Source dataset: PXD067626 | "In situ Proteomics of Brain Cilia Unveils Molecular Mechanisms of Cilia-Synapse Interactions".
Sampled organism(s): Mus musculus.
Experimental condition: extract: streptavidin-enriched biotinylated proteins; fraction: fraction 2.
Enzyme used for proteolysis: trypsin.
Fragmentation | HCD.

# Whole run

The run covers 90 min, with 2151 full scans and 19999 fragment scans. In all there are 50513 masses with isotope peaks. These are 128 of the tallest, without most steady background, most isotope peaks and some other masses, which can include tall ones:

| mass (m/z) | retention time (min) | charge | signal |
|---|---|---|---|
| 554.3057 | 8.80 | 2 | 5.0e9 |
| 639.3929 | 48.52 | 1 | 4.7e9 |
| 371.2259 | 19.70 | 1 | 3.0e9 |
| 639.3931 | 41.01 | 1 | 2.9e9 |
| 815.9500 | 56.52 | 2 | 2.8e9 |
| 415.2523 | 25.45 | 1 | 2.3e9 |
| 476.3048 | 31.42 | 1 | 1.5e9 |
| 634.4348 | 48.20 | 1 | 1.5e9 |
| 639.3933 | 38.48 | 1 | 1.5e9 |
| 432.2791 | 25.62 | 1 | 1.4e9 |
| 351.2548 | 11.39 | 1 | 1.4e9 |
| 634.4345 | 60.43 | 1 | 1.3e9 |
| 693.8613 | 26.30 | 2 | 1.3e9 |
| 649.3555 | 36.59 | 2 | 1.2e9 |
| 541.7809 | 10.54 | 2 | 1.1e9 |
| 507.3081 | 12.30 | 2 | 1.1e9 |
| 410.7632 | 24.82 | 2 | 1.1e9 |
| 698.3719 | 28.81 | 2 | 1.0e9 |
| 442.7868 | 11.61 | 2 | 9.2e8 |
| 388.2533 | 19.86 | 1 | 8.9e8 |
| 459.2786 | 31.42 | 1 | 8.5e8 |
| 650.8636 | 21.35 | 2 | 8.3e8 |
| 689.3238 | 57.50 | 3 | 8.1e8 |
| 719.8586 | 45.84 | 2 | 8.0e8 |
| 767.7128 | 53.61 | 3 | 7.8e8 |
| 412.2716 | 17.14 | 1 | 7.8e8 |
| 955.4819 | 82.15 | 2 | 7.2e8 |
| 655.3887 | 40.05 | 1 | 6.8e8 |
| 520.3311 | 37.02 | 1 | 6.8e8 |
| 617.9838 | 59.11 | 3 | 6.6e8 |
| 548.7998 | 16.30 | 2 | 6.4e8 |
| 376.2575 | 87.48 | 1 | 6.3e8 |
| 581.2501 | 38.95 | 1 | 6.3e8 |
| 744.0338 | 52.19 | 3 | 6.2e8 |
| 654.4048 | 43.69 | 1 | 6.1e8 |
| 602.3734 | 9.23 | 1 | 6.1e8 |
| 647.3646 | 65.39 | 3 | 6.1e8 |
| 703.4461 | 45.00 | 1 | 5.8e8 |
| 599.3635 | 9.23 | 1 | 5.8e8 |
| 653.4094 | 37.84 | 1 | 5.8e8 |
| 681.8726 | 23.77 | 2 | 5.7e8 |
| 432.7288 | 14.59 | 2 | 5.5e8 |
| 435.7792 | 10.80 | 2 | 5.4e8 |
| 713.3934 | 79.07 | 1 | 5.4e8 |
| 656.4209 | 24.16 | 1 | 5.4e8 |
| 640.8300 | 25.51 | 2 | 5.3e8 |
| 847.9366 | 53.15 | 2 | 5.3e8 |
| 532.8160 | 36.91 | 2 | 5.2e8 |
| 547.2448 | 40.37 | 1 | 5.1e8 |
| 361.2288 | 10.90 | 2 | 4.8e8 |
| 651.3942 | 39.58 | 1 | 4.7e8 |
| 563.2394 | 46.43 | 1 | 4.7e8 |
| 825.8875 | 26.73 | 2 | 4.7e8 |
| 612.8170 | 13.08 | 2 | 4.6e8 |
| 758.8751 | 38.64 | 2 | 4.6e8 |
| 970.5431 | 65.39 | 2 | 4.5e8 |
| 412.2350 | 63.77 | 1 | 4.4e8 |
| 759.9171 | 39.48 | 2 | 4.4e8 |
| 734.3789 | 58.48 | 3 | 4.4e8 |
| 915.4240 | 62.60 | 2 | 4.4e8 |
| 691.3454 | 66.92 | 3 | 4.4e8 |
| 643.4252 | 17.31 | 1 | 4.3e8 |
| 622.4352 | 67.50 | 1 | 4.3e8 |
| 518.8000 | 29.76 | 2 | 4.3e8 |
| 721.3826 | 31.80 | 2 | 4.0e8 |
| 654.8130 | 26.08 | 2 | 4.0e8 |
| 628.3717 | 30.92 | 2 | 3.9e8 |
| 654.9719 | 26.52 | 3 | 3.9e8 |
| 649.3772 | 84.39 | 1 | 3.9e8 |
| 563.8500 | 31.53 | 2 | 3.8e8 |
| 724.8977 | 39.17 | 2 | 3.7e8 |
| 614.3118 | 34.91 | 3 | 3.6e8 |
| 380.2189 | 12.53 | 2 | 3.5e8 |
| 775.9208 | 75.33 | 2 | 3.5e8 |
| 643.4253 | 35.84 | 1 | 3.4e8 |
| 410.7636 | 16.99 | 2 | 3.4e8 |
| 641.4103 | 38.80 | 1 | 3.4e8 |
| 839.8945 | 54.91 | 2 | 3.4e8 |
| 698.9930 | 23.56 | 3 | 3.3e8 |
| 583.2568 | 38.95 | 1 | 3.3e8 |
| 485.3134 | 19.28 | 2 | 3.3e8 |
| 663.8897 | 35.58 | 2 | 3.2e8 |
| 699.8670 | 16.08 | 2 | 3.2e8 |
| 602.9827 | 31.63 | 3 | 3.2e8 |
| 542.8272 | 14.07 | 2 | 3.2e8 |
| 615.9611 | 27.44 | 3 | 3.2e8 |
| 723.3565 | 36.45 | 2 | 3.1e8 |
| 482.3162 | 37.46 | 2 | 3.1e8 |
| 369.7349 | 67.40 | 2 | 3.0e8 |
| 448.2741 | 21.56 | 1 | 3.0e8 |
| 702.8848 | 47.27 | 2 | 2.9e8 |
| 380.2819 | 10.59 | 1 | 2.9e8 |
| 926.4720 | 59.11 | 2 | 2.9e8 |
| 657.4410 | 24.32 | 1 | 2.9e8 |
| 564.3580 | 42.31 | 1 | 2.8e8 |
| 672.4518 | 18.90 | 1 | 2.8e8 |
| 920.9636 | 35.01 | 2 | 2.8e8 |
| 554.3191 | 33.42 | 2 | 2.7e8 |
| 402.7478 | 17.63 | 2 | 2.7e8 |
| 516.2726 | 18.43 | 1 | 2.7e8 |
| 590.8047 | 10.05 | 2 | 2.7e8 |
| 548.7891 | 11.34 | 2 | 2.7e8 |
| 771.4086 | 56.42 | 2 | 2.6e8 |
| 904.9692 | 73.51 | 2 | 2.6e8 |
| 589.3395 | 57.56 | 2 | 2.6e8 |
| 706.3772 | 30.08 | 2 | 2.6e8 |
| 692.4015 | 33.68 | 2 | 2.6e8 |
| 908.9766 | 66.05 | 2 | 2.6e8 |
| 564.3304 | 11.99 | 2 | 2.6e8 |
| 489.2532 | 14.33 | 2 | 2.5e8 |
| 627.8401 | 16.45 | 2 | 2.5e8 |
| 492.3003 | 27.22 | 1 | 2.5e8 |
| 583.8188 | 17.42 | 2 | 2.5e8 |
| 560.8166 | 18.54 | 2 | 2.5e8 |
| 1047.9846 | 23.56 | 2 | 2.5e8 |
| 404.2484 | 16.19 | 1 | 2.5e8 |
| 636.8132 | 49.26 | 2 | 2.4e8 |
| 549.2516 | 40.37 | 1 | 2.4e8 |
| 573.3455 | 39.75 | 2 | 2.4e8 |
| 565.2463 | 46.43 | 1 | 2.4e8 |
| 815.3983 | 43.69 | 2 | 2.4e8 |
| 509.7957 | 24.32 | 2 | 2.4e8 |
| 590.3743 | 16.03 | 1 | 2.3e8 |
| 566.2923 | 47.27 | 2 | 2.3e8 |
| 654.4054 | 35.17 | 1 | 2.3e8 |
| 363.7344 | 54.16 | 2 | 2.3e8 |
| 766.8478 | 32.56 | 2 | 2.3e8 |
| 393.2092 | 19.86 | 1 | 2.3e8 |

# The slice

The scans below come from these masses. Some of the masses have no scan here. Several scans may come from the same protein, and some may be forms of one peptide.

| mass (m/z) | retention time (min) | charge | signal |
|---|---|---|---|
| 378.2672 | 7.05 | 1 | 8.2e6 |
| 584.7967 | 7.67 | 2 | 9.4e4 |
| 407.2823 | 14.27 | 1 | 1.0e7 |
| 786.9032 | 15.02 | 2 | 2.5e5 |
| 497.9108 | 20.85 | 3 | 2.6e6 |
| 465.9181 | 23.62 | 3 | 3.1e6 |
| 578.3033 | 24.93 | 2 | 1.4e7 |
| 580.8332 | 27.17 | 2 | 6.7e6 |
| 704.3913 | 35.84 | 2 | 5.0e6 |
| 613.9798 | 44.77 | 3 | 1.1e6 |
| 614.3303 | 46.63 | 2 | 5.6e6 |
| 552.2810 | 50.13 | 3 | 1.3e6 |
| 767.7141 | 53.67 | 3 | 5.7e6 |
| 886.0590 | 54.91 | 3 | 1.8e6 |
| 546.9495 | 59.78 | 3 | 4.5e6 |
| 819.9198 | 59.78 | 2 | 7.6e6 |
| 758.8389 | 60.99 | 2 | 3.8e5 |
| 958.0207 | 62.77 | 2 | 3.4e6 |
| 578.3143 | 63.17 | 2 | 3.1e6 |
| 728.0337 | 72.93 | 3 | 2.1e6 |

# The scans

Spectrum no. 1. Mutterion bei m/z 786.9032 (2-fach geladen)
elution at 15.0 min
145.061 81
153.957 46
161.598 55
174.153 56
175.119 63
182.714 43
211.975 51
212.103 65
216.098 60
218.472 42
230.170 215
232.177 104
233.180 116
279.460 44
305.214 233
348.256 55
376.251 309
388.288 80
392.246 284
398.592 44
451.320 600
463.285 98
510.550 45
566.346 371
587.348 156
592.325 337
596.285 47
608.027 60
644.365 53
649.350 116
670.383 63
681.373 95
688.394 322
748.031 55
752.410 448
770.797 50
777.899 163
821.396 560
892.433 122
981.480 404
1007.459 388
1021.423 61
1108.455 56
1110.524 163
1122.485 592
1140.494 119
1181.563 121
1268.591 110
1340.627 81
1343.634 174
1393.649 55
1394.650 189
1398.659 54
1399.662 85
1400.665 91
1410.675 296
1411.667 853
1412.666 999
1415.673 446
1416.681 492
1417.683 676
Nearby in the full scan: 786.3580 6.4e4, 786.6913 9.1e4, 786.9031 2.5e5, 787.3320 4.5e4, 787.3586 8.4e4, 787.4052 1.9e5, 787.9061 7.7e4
ID: (tmtpro)-SAEGGDADDK(tmtpro) (prob. 0.99)
From: Plasma membrane calcium-transporting ATPase 2 (Atp2b2, Q9R0K7)
Peak assignments: [(451.320, "y1"), (566.346, "y2"), (681.373, "y3"), (752.410, "y4"), (981.480, "y7"), (1110.524, "y8"), (1181.563, "y9"), (392.246, "b1"), (463.285, "b2"), (592.325, "b3"), (649.350, "b4"), (821.396, "b6"), (892.433, "b7"), (1007.459, "b8"), (1122.485, "b9"), (777.899, "precursor-H2O^2"), (305.214, "whole tag")]

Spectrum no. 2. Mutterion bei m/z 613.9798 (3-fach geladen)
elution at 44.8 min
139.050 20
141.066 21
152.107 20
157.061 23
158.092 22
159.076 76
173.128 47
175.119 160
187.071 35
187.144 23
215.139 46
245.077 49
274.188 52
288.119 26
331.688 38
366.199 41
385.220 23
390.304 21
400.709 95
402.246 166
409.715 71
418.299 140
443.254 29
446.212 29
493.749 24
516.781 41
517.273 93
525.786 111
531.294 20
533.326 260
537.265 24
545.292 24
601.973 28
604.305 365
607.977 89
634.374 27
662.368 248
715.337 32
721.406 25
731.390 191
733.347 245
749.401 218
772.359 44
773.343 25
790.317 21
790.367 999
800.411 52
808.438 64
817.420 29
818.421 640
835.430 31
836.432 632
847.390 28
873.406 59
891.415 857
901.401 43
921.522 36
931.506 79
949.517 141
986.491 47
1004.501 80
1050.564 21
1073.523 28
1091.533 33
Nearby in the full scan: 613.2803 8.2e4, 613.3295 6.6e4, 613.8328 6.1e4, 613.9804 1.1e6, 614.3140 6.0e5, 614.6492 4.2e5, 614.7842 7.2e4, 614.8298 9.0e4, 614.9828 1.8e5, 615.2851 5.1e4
ID: (tmtpro)-IDESSLTGESDQVR (prob. 0.99)
From: Plasma membrane calcium-transporting ATPase 2 (Atp2b2, Q9R0K7)
Peak assignments: [(175.119, "y1"), (274.188, "y2"), (402.246, "y3"), (517.273, "y4"), (604.305, "y5"), (733.347, "y6"), (790.367, "y7"), (891.415, "y8"), (446.212, "y8^2"), (1004.501, "y9"), (1091.533, "y10"), (418.299, "b1"), (533.326, "b2"), (662.368, "b3"), (749.401, "b4"), (836.432, "b5"), (949.517, "b6"), (1050.564, "b7"), (158.092, "y1-NH3"), (385.220, "y3-NH3"), (715.337, "y6-H2O"), (772.359, "y7-H2O"), (773.343, "y7-NH3"), (873.406, "y8-H2O"), (986.491, "y9-H2O"), (493.749, "y9-H2O^2"), (1073.523, "y10-H2O"), (537.265, "y10-H2O^2"), (731.390, "b4-H2O"), (818.421, "b5-H2O"), (931.506, "b6-H2O"), (390.304, "a1"), (634.374, "a3"), (721.406, "a4"), (808.438, "a5"), (921.522, "a6"), (607.977, "precursor-H2O^3"), (141.066, "internal TG-H2O"), (159.076, "internal TG"), (187.071, "internal GE"), (187.144, "internal LT-CO"), (215.139, "internal LT"), (245.077, "internal DE"), (288.119, "internal TGE")]

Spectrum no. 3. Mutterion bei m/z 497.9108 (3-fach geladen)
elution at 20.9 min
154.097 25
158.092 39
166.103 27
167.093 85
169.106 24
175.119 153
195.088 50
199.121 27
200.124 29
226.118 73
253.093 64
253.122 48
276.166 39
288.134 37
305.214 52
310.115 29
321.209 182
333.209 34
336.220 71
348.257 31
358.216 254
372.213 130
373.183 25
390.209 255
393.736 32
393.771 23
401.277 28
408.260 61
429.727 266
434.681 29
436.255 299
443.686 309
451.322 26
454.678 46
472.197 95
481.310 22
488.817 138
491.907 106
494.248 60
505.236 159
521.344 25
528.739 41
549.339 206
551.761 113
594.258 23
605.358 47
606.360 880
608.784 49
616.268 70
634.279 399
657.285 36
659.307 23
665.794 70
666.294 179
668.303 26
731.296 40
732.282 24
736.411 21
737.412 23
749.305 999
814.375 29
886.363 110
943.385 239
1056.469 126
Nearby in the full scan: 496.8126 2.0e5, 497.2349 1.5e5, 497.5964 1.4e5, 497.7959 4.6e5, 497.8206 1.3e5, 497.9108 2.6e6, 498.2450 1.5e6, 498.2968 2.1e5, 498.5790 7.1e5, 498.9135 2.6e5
ID: (tmtpro)-MLGHDEDNTR (prob. 0.99)
From: Stalled ribosome sensor GCN1 (Gcn1, E9PVA8)
Peak assignments: [(175.119, "y1"), (276.166, "y2"), (390.209, "y3"), (505.236, "y4"), (253.122, "y4^2"), (634.279, "y5"), (749.305, "y6"), (886.363, "y7"), (443.686, "y7^2"), (943.385, "y8"), (472.197, "y8^2"), (1056.469, "y9"), (528.739, "y9^2"), (436.255, "b1"), (549.339, "b2"), (606.360, "b3"), (372.213, "b4^2"), (429.727, "b5^2"), (494.248, "b6^2"), (551.761, "b7^2"), (608.784, "b8^2"), (659.307, "b9^2"), (158.092, "y1-NH3"), (373.183, "y3-NH3"), (616.268, "y5-H2O"), (731.296, "y6-H2O"), (732.282, "y6-NH3"), (434.681, "y7-H2O^2"), (408.260, "a1"), (521.344, "a2"), (491.907, "precursor-H2O^3"), (167.093, "internal GH-CO"), (195.088, "internal GH"), (253.093, "internal HD"), (310.115, "internal GHD"), (305.214, "whole tag")]

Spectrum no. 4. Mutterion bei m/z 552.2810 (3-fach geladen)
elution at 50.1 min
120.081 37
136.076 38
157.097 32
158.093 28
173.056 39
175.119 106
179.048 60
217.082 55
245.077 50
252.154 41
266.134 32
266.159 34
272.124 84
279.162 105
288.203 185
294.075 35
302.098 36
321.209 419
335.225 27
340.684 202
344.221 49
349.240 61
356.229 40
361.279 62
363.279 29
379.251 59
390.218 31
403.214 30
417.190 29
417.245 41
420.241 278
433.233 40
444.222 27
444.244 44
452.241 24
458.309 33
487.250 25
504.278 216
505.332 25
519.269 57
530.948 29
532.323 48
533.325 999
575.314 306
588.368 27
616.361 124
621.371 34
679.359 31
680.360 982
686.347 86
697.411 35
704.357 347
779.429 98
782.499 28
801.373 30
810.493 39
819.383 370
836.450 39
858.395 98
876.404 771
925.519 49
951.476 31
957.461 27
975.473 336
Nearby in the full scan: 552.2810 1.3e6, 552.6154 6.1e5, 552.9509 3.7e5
ID: (tmtpro)-DLM(ox)VGDEASELR (prob. 0.99)
From: Actin-related protein 2 (Actr2, P61161)
Peak assignments: [(175.119, "y1"), (288.203, "y2"), (417.245, "y3"), (504.278, "y4"), (575.314, "y5"), (704.357, "y6"), (819.383, "y7"), (876.404, "y8"), (975.473, "y9"), (420.241, "b1"), (533.325, "b2"), (680.360, "b3"), (779.429, "b4"), (836.450, "b5"), (951.476, "b6"), (158.093, "y1-NH3"), (487.250, "y4-NH3"), (686.347, "y6-H2O"), (801.373, "y7-H2O"), (858.395, "y8-H2O"), (957.461, "y9-H2O"), (616.361, "b3-CH4SO"), (505.332, "a2"), (530.948, "precursor-CH4SO^3"), (157.097, "internal VG"), (173.056, "internal GD"), (217.082, "internal SE"), (245.077, "internal DE"), (272.124, "internal VGD"), (302.098, "internal GDE")]

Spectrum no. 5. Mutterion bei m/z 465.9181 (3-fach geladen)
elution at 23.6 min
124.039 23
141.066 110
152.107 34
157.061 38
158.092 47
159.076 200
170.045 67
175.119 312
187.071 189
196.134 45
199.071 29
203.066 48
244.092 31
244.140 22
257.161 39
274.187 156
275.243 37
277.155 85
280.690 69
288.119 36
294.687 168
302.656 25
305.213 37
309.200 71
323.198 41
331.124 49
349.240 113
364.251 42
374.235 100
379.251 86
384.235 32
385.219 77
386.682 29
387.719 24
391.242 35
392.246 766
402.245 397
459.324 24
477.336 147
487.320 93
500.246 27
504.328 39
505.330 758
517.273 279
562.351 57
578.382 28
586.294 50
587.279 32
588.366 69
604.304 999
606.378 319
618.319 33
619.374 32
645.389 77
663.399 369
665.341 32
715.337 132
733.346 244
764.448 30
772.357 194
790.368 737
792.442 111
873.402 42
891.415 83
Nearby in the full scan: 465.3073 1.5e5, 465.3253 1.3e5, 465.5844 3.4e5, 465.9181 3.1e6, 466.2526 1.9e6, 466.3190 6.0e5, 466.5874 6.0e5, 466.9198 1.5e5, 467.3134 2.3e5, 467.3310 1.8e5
Against scan 2, the neutral mass is about 444.19 Da lighter. Shared peaks include that scan's y1, y2, y3, y4, y5, y6, y7 and y8. Moved by the same mass: scan 2's b5 to 392.246 (b1 here), b6 to 505.330 (b2 here), b7 to 606.378 (b3 here).
ID: (tmtpro)-SLTGESDQVR (prob. 0.99)
From: Plasma membrane calcium-transporting ATPase 2 (Atp2b2, Q9R0K7)
Peak assignments: [(175.119, "y1"), (274.187, "y2"), (402.245, "y3"), (517.273, "y4"), (604.304, "y5"), (302.656, "y5^2"), (733.346, "y6"), (790.368, "y7"), (891.415, "y8"), (392.246, "b1"), (505.330, "b2"), (606.378, "b3"), (663.399, "b4"), (792.442, "b5"), (158.092, "y1-NH3"), (257.161, "y2-NH3"), (384.235, "y3-H2O"), (385.219, "y3-NH3"), (500.246, "y4-NH3"), (586.294, "y5-H2O"), (587.279, "y5-NH3"), (715.337, "y6-H2O"), (772.357, "y7-H2O"), (386.682, "y7-H2O^2"), (873.402, "y8-H2O"), (487.320, "b2-H2O"), (588.366, "b3-H2O"), (645.389, "b4-H2O"), (364.251, "a1"), (477.336, "a2"), (578.382, "a3"), (764.448, "a5"), (141.066, "internal TG-H2O"), (159.076, "internal TG"), (187.071, "internal GE"), (203.066, "internal SD"), (244.092, "internal DQ"), (288.119, "internal TGE"), (331.124, "internal SDQ"), (305.213, "whole tag")]

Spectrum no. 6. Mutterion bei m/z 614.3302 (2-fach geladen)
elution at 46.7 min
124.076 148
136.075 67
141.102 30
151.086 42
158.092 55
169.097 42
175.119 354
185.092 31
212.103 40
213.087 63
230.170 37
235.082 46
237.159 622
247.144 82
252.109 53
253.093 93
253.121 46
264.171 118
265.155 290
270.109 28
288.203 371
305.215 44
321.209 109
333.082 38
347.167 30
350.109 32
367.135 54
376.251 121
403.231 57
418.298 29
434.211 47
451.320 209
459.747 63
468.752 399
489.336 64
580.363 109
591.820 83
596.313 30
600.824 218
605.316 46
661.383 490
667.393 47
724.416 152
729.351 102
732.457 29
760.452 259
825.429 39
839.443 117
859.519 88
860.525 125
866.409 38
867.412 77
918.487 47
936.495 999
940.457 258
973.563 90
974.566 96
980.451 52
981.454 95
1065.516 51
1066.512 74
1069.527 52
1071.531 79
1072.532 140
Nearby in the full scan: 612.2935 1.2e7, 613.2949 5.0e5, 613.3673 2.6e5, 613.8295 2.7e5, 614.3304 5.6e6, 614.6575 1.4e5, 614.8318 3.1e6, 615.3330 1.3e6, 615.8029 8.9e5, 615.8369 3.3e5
ID: (tmtpro)-LEYDDLR (prob. 0.35)
From: Desmoplakin (Dsp, E9Q557) (or a close relative), if the peptide is right
Peak assignments: [(175.119, "y1"), (288.203, "y2"), (403.231, "y3"), (418.298, "b1"), (825.429, "b4"), (940.457, "b5"), (158.092, "y1-NH3"), (136.075, "Imm-Y"), (305.215, "whole tag")]

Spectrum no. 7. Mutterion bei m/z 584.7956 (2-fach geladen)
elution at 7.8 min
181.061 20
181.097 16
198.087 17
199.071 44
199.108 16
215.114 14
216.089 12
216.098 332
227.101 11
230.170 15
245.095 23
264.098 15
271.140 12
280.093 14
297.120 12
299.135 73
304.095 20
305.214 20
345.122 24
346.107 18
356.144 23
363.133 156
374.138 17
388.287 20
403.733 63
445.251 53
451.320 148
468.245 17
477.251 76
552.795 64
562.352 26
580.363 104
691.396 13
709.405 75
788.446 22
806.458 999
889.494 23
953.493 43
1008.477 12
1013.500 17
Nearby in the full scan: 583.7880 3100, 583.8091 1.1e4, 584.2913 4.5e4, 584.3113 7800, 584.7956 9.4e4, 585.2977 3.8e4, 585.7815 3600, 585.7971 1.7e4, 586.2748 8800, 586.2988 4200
ID: SQM(ox)PEEK(tmtpro) (prob. 0.99)
From: Plasma membrane calcium-transporting ATPase 2 (Atp2b2, Q9R0K7)
Peak assignments: [(451.320, "y1"), (580.363, "y2"), (709.405, "y3"), (806.458, "y4"), (403.733, "y4^2"), (953.493, "y5"), (477.251, "y5^2"), (216.098, "b2"), (363.133, "b3"), (562.352, "y2-H2O"), (691.396, "y3-H2O"), (788.446, "y4-H2O"), (889.494, "y5-CH4SO"), (445.251, "y5-CH4SO^2"), (468.245, "y5-H2O^2"), (198.087, "b2-H2O"), (199.071, "b2-NH3"), (299.135, "b3-CH4SO"), (345.122, "b3-H2O"), (346.107, "b3-NH3"), (552.795, "precursor-CH4SO^2"), (199.108, "internal PE-CO"), (227.101, "internal PE"), (245.095, "internal M(ox)P"), (356.144, "internal PEE"), (374.138, "internal M(ox)PE"), (305.214, "whole tag")]

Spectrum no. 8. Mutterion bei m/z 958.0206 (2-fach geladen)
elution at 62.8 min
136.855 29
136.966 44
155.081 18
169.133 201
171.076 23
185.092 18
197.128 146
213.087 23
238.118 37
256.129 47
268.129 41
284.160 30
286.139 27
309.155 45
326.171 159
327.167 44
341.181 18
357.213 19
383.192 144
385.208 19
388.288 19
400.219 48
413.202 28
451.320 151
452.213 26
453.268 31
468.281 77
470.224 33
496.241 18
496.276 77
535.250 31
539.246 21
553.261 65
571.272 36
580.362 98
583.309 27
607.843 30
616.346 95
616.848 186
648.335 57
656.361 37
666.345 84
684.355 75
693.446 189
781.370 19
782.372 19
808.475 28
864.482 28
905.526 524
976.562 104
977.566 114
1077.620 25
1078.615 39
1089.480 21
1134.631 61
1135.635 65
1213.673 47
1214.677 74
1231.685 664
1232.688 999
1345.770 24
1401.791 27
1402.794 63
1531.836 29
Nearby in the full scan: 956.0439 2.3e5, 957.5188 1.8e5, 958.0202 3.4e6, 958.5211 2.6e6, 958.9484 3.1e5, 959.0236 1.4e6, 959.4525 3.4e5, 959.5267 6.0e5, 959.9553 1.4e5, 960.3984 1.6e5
ID: TSPVEGLPGTAPDLEK(tmtpro) (prob. 0.99)
From: Plasma membrane calcium-transporting ATPase 2 (Atp2b2, Q9R0K7)
Peak assignments: [(451.320, "y1"), (580.362, "y2"), (693.446, "y3"), (808.475, "y4"), (905.526, "y5"), (976.562, "y6"), (1077.620, "y7"), (1134.631, "y8"), (1231.685, "y9"), (616.346, "y9^2"), (1401.791, "y11"), (286.139, "b3"), (385.208, "b4"), (571.272, "b6"), (684.355, "b7"), (1213.673, "y9-H2O"), (171.076, "b2-H2O"), (268.129, "b3-H2O"), (496.241, "b5-H2O"), (553.261, "b6-H2O"), (666.345, "b7-H2O"), (357.213, "a4"), (656.361, "a7"), (155.081, "internal PG"), (169.133, "internal PV-CO"), (185.092, "internal SP"), (197.128, "internal PV"), (213.087, "internal PD"), (238.118, "internal PGT-H2O"), (256.129, "internal PGT"), (284.160, "internal SPV"), (326.171, "internal PVE"), (327.167, "internal PGTA"), (383.192, "internal PVEG"), (413.202, "internal SPVE"), (496.276, "internal PVEGL"), (539.246, "internal PGTAPD"), (977.566, "y6 isotope"), (1135.635, "y8 isotope"), (1232.688, "y9 isotope")]

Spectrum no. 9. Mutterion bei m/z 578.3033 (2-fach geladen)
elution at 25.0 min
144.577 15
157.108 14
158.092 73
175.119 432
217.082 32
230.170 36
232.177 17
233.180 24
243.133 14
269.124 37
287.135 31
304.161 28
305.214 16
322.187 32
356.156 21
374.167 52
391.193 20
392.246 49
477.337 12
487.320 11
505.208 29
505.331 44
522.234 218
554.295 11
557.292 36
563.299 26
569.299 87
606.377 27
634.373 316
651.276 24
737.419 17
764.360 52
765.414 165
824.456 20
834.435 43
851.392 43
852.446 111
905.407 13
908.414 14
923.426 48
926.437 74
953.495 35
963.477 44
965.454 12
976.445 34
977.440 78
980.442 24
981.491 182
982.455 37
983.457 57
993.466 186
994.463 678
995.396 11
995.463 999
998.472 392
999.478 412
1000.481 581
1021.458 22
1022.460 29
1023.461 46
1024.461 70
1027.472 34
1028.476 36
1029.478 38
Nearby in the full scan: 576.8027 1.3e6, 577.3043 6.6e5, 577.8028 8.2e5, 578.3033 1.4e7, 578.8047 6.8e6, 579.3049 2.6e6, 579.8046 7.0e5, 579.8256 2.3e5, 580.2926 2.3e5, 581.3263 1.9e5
ID: (tmtpro)-SLEMSER (prob. 0.99)
From: cAMP-dependent protein kinase type II-alpha regulatory subunit (Prkar2a, P12367)
Peak assignments: [(175.119, "y1"), (304.161, "y2"), (391.193, "y3"), (522.234, "y4"), (651.276, "y5"), (764.360, "y6"), (392.246, "b1"), (505.331, "b2"), (634.373, "b3"), (765.414, "b4"), (852.446, "b5"), (981.491, "b6"), (157.108, "y1-H2O"), (158.092, "y1-NH3"), (287.135, "y2-NH3"), (374.167, "y3-NH3"), (505.208, "y4-NH3"), (487.320, "b2-H2O"), (834.435, "b5-H2O"), (963.477, "b6-H2O"), (477.337, "a2"), (606.377, "a3"), (737.419, "a4"), (824.456, "a5"), (953.495, "a6"), (569.299, "precursor-H2O^2"), (305.214, "whole tag")]

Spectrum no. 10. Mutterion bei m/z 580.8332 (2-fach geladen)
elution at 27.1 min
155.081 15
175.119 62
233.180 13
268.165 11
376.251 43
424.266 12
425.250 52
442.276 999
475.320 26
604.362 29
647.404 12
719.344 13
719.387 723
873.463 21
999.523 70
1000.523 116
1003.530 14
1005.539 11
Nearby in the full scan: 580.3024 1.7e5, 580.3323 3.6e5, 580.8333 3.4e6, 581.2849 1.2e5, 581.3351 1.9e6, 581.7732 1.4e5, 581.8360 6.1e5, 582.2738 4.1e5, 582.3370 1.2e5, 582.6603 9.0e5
ID: (tmtpro)-AVEDPGIR (prob. 0.99)
From: Stalled ribosome sensor GCN1 (Gcn1, E9PVA8)
Peak assignments: [(175.119, "y1"), (442.276, "y4"), (376.251, "b1"), (475.320, "b2"), (604.362, "b3"), (719.387, "b4"), (873.463, "b6"), (424.266, "y4-H2O"), (425.250, "y4-NH3"), (155.081, "internal PG"), (268.165, "internal PGI")]

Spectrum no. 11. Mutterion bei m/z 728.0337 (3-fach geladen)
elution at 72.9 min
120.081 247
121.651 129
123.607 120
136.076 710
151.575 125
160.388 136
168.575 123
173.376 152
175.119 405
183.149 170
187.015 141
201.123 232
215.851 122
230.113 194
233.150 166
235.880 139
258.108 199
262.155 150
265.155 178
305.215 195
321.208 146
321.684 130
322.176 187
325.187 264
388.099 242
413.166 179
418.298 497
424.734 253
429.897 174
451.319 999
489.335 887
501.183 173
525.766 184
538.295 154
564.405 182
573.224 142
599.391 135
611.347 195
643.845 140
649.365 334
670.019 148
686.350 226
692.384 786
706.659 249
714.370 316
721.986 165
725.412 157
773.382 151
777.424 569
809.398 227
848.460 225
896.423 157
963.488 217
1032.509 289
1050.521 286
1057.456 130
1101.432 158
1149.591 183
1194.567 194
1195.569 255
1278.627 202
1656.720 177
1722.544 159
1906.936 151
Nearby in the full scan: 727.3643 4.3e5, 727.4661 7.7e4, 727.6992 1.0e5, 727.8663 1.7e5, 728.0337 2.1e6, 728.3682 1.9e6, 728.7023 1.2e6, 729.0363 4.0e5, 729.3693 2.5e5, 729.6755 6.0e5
ID: (tmtpro)-LAC(cam)QADSVEQVDDTILT (prob. 0.99)
From: Stalled ribosome sensor GCN1 (Gcn1, E9PVA8)
Peak assignments: [(233.150, "y2"), (418.298, "b1"), (489.335, "b2"), (649.365, "b3"), (777.424, "b4"), (848.460, "b5"), (963.488, "b6"), (1050.521, "b7"), (1149.591, "b8"), (1278.627, "b9"), (1032.509, "b7-H2O"), (305.215, "whole tag")]

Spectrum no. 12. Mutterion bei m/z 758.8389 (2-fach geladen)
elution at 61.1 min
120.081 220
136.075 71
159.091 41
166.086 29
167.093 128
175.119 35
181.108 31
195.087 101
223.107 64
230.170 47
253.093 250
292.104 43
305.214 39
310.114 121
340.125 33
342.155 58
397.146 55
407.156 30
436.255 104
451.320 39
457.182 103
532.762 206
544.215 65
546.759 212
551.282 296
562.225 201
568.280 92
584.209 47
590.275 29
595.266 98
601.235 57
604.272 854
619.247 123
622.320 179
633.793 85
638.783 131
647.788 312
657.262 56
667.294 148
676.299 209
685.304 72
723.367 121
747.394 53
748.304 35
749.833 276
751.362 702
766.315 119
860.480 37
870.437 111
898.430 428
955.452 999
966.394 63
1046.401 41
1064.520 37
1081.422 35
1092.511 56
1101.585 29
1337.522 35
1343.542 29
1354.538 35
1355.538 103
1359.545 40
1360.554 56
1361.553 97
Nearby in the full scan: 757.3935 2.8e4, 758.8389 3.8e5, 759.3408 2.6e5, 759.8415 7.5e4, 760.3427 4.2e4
ID: (tmtpro)-MDAEFGHDSGF (prob. 0.99)
From: Amyloid-beta precursor protein (App, P12023)
Peak assignments: [(166.086, "y1"), (223.107, "y2"), (562.225, "y5"), (619.247, "y6"), (766.315, "y7"), (966.394, "y9"), (1081.422, "y10"), (436.255, "b1"), (551.282, "b2"), (622.320, "b3"), (751.362, "b4"), (898.430, "b5"), (955.452, "b6"), (1092.511, "b7"), (546.759, "b7^2"), (604.272, "b8^2"), (647.788, "b9^2"), (676.299, "b10^2"), (407.156, "y4-H2O"), (544.215, "y5-H2O"), (601.235, "y6-H2O"), (748.304, "y7-H2O"), (595.266, "b8-H2O^2"), (638.783, "b9-H2O^2"), (667.294, "b10-H2O^2"), (723.367, "a4"), (870.437, "a5"), (1064.520, "a7"), (749.833, "precursor-H2O^2"), (167.093, "internal GH-CO"), (195.087, "internal GH"), (253.093, "internal HD"), (310.114, "internal GHD"), (340.125, "internal HDS"), (342.155, "internal FGH"), (397.146, "internal GHDS"), (457.182, "internal FGHD"), (120.081, "Imm-F"), (305.214, "whole tag")]

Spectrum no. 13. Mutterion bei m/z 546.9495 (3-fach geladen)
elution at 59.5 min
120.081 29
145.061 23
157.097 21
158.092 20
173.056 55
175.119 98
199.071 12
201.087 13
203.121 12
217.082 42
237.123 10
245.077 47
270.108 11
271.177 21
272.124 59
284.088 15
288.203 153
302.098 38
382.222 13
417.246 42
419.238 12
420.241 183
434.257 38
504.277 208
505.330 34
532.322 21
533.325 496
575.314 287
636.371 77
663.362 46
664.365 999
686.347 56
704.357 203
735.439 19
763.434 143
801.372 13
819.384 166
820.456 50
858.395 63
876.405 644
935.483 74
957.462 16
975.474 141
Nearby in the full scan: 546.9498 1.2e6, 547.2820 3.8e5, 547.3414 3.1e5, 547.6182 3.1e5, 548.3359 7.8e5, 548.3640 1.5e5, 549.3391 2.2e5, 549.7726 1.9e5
Relative to scan 4, the neutral mass is about 15.99 Da lighter. The peaks in common include that scan's y2, y3, y4, y5, y6, y7, y8 and y9. Moved by the same mass: that scan's b3 to 664.365, b4 to 763.434, b5 to 820.456, b6 to 935.483.
ID: (tmtpro)-DLMVGDEASELR (prob. 0.99)
From: Actin-related protein 2 (Actr2, P61161)
Peak assignments: [(175.119, "y1"), (288.203, "y2"), (417.246, "y3"), (504.277, "y4"), (575.314, "y5"), (704.357, "y6"), (819.384, "y7"), (876.405, "y8"), (975.474, "y9"), (420.241, "b1"), (533.325, "b2"), (664.365, "b3"), (763.434, "b4"), (820.456, "b5"), (935.483, "b6"), (158.092, "y1-NH3"), (271.177, "y2-NH3"), (686.347, "y6-H2O"), (801.372, "y7-H2O"), (858.395, "y8-H2O"), (957.462, "y9-H2O"), (505.330, "a2"), (636.371, "a3"), (735.439, "a4"), (145.061, "internal GD-CO"), (157.097, "internal VG"), (173.056, "internal GD"), (199.071, "internal SE-H2O"), (201.087, "internal EA"), (217.082, "internal SE"), (245.077, "internal DE"), (272.124, "internal VGD"), (284.088, "internal GDE-H2O"), (302.098, "internal GDE")]

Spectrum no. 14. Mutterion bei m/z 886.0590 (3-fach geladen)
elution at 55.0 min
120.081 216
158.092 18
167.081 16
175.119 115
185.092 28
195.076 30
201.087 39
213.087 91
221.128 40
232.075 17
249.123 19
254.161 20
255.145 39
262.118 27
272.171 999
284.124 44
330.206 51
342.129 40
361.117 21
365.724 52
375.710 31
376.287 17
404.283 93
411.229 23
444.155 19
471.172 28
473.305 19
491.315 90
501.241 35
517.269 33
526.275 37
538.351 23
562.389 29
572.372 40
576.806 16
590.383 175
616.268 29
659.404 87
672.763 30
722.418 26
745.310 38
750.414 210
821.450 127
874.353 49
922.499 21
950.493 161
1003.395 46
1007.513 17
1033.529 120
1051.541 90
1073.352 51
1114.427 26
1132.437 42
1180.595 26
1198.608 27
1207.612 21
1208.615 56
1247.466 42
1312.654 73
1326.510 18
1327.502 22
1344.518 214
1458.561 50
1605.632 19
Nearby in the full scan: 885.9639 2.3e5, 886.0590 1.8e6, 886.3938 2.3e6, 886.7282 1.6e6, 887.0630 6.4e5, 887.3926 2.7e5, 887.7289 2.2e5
ID: (tmtpro)-VSVC(cam)AETFNPDEEEEDNDPR (prob. 0.99)
From: cAMP-dependent protein kinase type II-alpha regulatory subunit (Prkar2a, P12367)
Peak assignments: [(175.119, "y1"), (272.171, "y2"), (501.241, "y4"), (616.268, "y5"), (745.310, "y6"), (874.353, "y7"), (1003.395, "y8"), (1132.437, "y9"), (1247.466, "y10"), (1344.518, "y11"), (672.763, "y11^2"), (1458.561, "y12"), (1605.632, "y13"), (404.283, "b1"), (491.315, "b2"), (590.383, "b3"), (750.414, "b4"), (821.450, "b5"), (950.493, "b6"), (1051.541, "b7"), (1198.608, "b8"), (1312.654, "b9"), (158.092, "y1-NH3"), (254.161, "y2-H2O"), (255.145, "y2-NH3"), (1114.427, "y9-H2O"), (1326.510, "y11-H2O"), (1327.502, "y11-NH3"), (473.305, "b2-H2O"), (572.372, "b3-H2O"), (1033.529, "b7-H2O"), (1180.595, "b8-H2O"), (376.287, "a1"), (562.389, "a3"), (722.418, "a4"), (922.499, "a6"), (185.092, "internal PD-CO"), (201.087, "internal AE"), (213.087, "internal PD"), (221.128, "internal TF-CO"), (232.075, "internal C(cam)A"), (249.123, "internal TF"), (262.118, "internal FN"), (342.129, "internal PDE"), (361.117, "internal C(cam)AE"), (471.172, "internal PDEE"), (120.081, "Imm-F")]

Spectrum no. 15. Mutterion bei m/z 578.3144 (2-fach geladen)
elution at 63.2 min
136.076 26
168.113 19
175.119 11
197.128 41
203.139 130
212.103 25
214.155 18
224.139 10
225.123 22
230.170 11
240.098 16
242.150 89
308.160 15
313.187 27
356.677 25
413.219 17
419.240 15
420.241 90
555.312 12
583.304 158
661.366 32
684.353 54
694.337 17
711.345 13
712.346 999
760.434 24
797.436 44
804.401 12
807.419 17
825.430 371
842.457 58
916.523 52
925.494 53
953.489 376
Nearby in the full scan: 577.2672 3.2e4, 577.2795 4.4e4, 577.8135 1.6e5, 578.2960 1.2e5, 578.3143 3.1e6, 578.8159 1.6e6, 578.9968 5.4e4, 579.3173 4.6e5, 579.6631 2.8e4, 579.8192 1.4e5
ID: (tmtpro)-DYELQLA (prob. 0.98)
From: Desmoplakin (Dsp, E9Q557)
Peak assignments: [(203.139, "y2"), (420.241, "b1"), (583.304, "b2"), (712.346, "b3"), (825.430, "b4"), (953.489, "b5"), (313.187, "y3-H2O"), (694.337, "b3-H2O"), (807.419, "b4-H2O"), (555.312, "a2"), (684.353, "a3"), (797.436, "a4"), (925.494, "a5"), (214.155, "internal LQ-CO"), (242.150, "internal LQ"), (136.076, "Imm-Y")]

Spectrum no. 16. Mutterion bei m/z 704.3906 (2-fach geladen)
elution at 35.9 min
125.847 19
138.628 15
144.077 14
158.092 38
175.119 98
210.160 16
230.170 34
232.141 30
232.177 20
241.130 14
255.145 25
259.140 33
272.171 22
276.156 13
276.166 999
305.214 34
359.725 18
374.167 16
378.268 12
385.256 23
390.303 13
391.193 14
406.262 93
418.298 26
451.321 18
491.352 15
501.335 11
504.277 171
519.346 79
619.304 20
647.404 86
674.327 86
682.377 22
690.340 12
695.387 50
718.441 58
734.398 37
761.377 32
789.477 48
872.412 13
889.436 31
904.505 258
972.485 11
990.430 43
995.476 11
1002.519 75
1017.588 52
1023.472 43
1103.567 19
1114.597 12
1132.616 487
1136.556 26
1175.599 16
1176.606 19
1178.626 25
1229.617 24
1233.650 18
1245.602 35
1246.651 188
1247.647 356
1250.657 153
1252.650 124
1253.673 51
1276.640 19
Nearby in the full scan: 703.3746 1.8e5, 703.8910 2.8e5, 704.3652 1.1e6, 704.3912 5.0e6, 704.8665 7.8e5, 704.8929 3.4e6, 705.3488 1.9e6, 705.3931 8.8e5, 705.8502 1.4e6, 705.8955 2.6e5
ID: (tmtpro)-TIQAADIDTR (prob. 0.99)
From: Actin-related protein 2 (Actr2, P61161)
Peak assignments: [(175.119, "y1"), (276.166, "y2"), (391.193, "y3"), (504.277, "y4"), (619.304, "y5"), (690.340, "y6"), (761.377, "y7"), (889.436, "y8"), (1002.519, "y9"), (406.262, "b1"), (519.346, "b2"), (647.404, "b3"), (718.441, "b4"), (789.477, "b5"), (904.505, "b6"), (1017.588, "b7"), (1132.616, "b8"), (158.092, "y1-NH3"), (259.140, "y2-NH3"), (374.167, "y3-NH3"), (872.412, "y8-NH3"), (501.335, "b2-H2O"), (1114.597, "b8-H2O"), (378.268, "a1"), (491.352, "a2"), (695.387, "precursor-H2O^2"), (305.214, "whole tag")]

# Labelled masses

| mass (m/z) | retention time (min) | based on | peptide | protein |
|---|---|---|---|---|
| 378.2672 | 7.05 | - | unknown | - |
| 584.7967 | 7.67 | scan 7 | SQM(ox)PEEK(tmtpro) | Atp2b2 |
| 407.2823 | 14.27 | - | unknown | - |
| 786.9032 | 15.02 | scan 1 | (tmtpro)-SAEGGDADDK(tmtpro) | Atp2b2 |
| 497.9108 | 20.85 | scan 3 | (tmtpro)-MLGHDEDNTR | Gcn1 |
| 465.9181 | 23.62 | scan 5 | (tmtpro)-SLTGESDQVR | Atp2b2 |
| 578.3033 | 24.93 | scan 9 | (tmtpro)-SLEMSER | Prkar2a |
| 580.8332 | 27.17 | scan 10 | (tmtpro)-AVEDPGIR | Gcn1 |
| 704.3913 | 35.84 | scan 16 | (tmtpro)-TIQAADIDTR | Actr2 |
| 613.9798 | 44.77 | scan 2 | (tmtpro)-IDESSLTGESDQVR | Atp2b2 |
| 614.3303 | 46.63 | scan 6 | (tmtpro)-LEYDDLR (only a guess) | Dsp (or a close relative), if the peptide is right |
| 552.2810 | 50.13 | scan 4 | (tmtpro)-DLM(ox)VGDEASELR | Actr2 |
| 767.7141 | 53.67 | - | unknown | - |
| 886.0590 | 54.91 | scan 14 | (tmtpro)-VSVC(cam)AETFNPDEEEEDNDPR | Prkar2a |
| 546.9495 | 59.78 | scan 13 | (tmtpro)-DLMVGDEASELR | Actr2 |
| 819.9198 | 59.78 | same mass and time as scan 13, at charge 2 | (tmtpro)-DLMVGDEASELR | Actr2 |
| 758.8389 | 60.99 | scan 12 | (tmtpro)-MDAEFGHDSGF | App |
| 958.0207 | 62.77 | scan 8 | TSPVEGLPGTAPDLEK(tmtpro) | Atp2b2 |
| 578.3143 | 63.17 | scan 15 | (tmtpro)-DYELQLA | Dsp |
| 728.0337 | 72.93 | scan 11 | (tmtpro)-LAC(cam)QADSVEQVDDTILT | Gcn1 |

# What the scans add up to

- Scans 1, 2, 5, 7 and 8: 5 peptides of Plasma membrane calcium-transporting ATPase 2 (Atp2b2, Q9R0K7). These scans cover residues 62-77, 236-249, 319-328 and 544-550 of its 1198 residues.
- Scans 3, 10 and 11: 3 peptides of Stalled ribosome sensor GCN1 (Gcn1, E9PVA8). These scans cover residues 2394-2401, 2434-2443 and 2655-2671 of its 2671 residues.
- Scans 4, 13 and 16: 2 peptides of Actin-related protein 2 (Actr2, P61161). These scans cover residues 54-65 and 285-294 of its 394 residues.
- Scans 9 and 14: 2 peptides of cAMP-dependent protein kinase type II-alpha regulatory subunit (Prkar2a, P12367). These scans cover residues 95-114 and 261-267 of its 401 residues.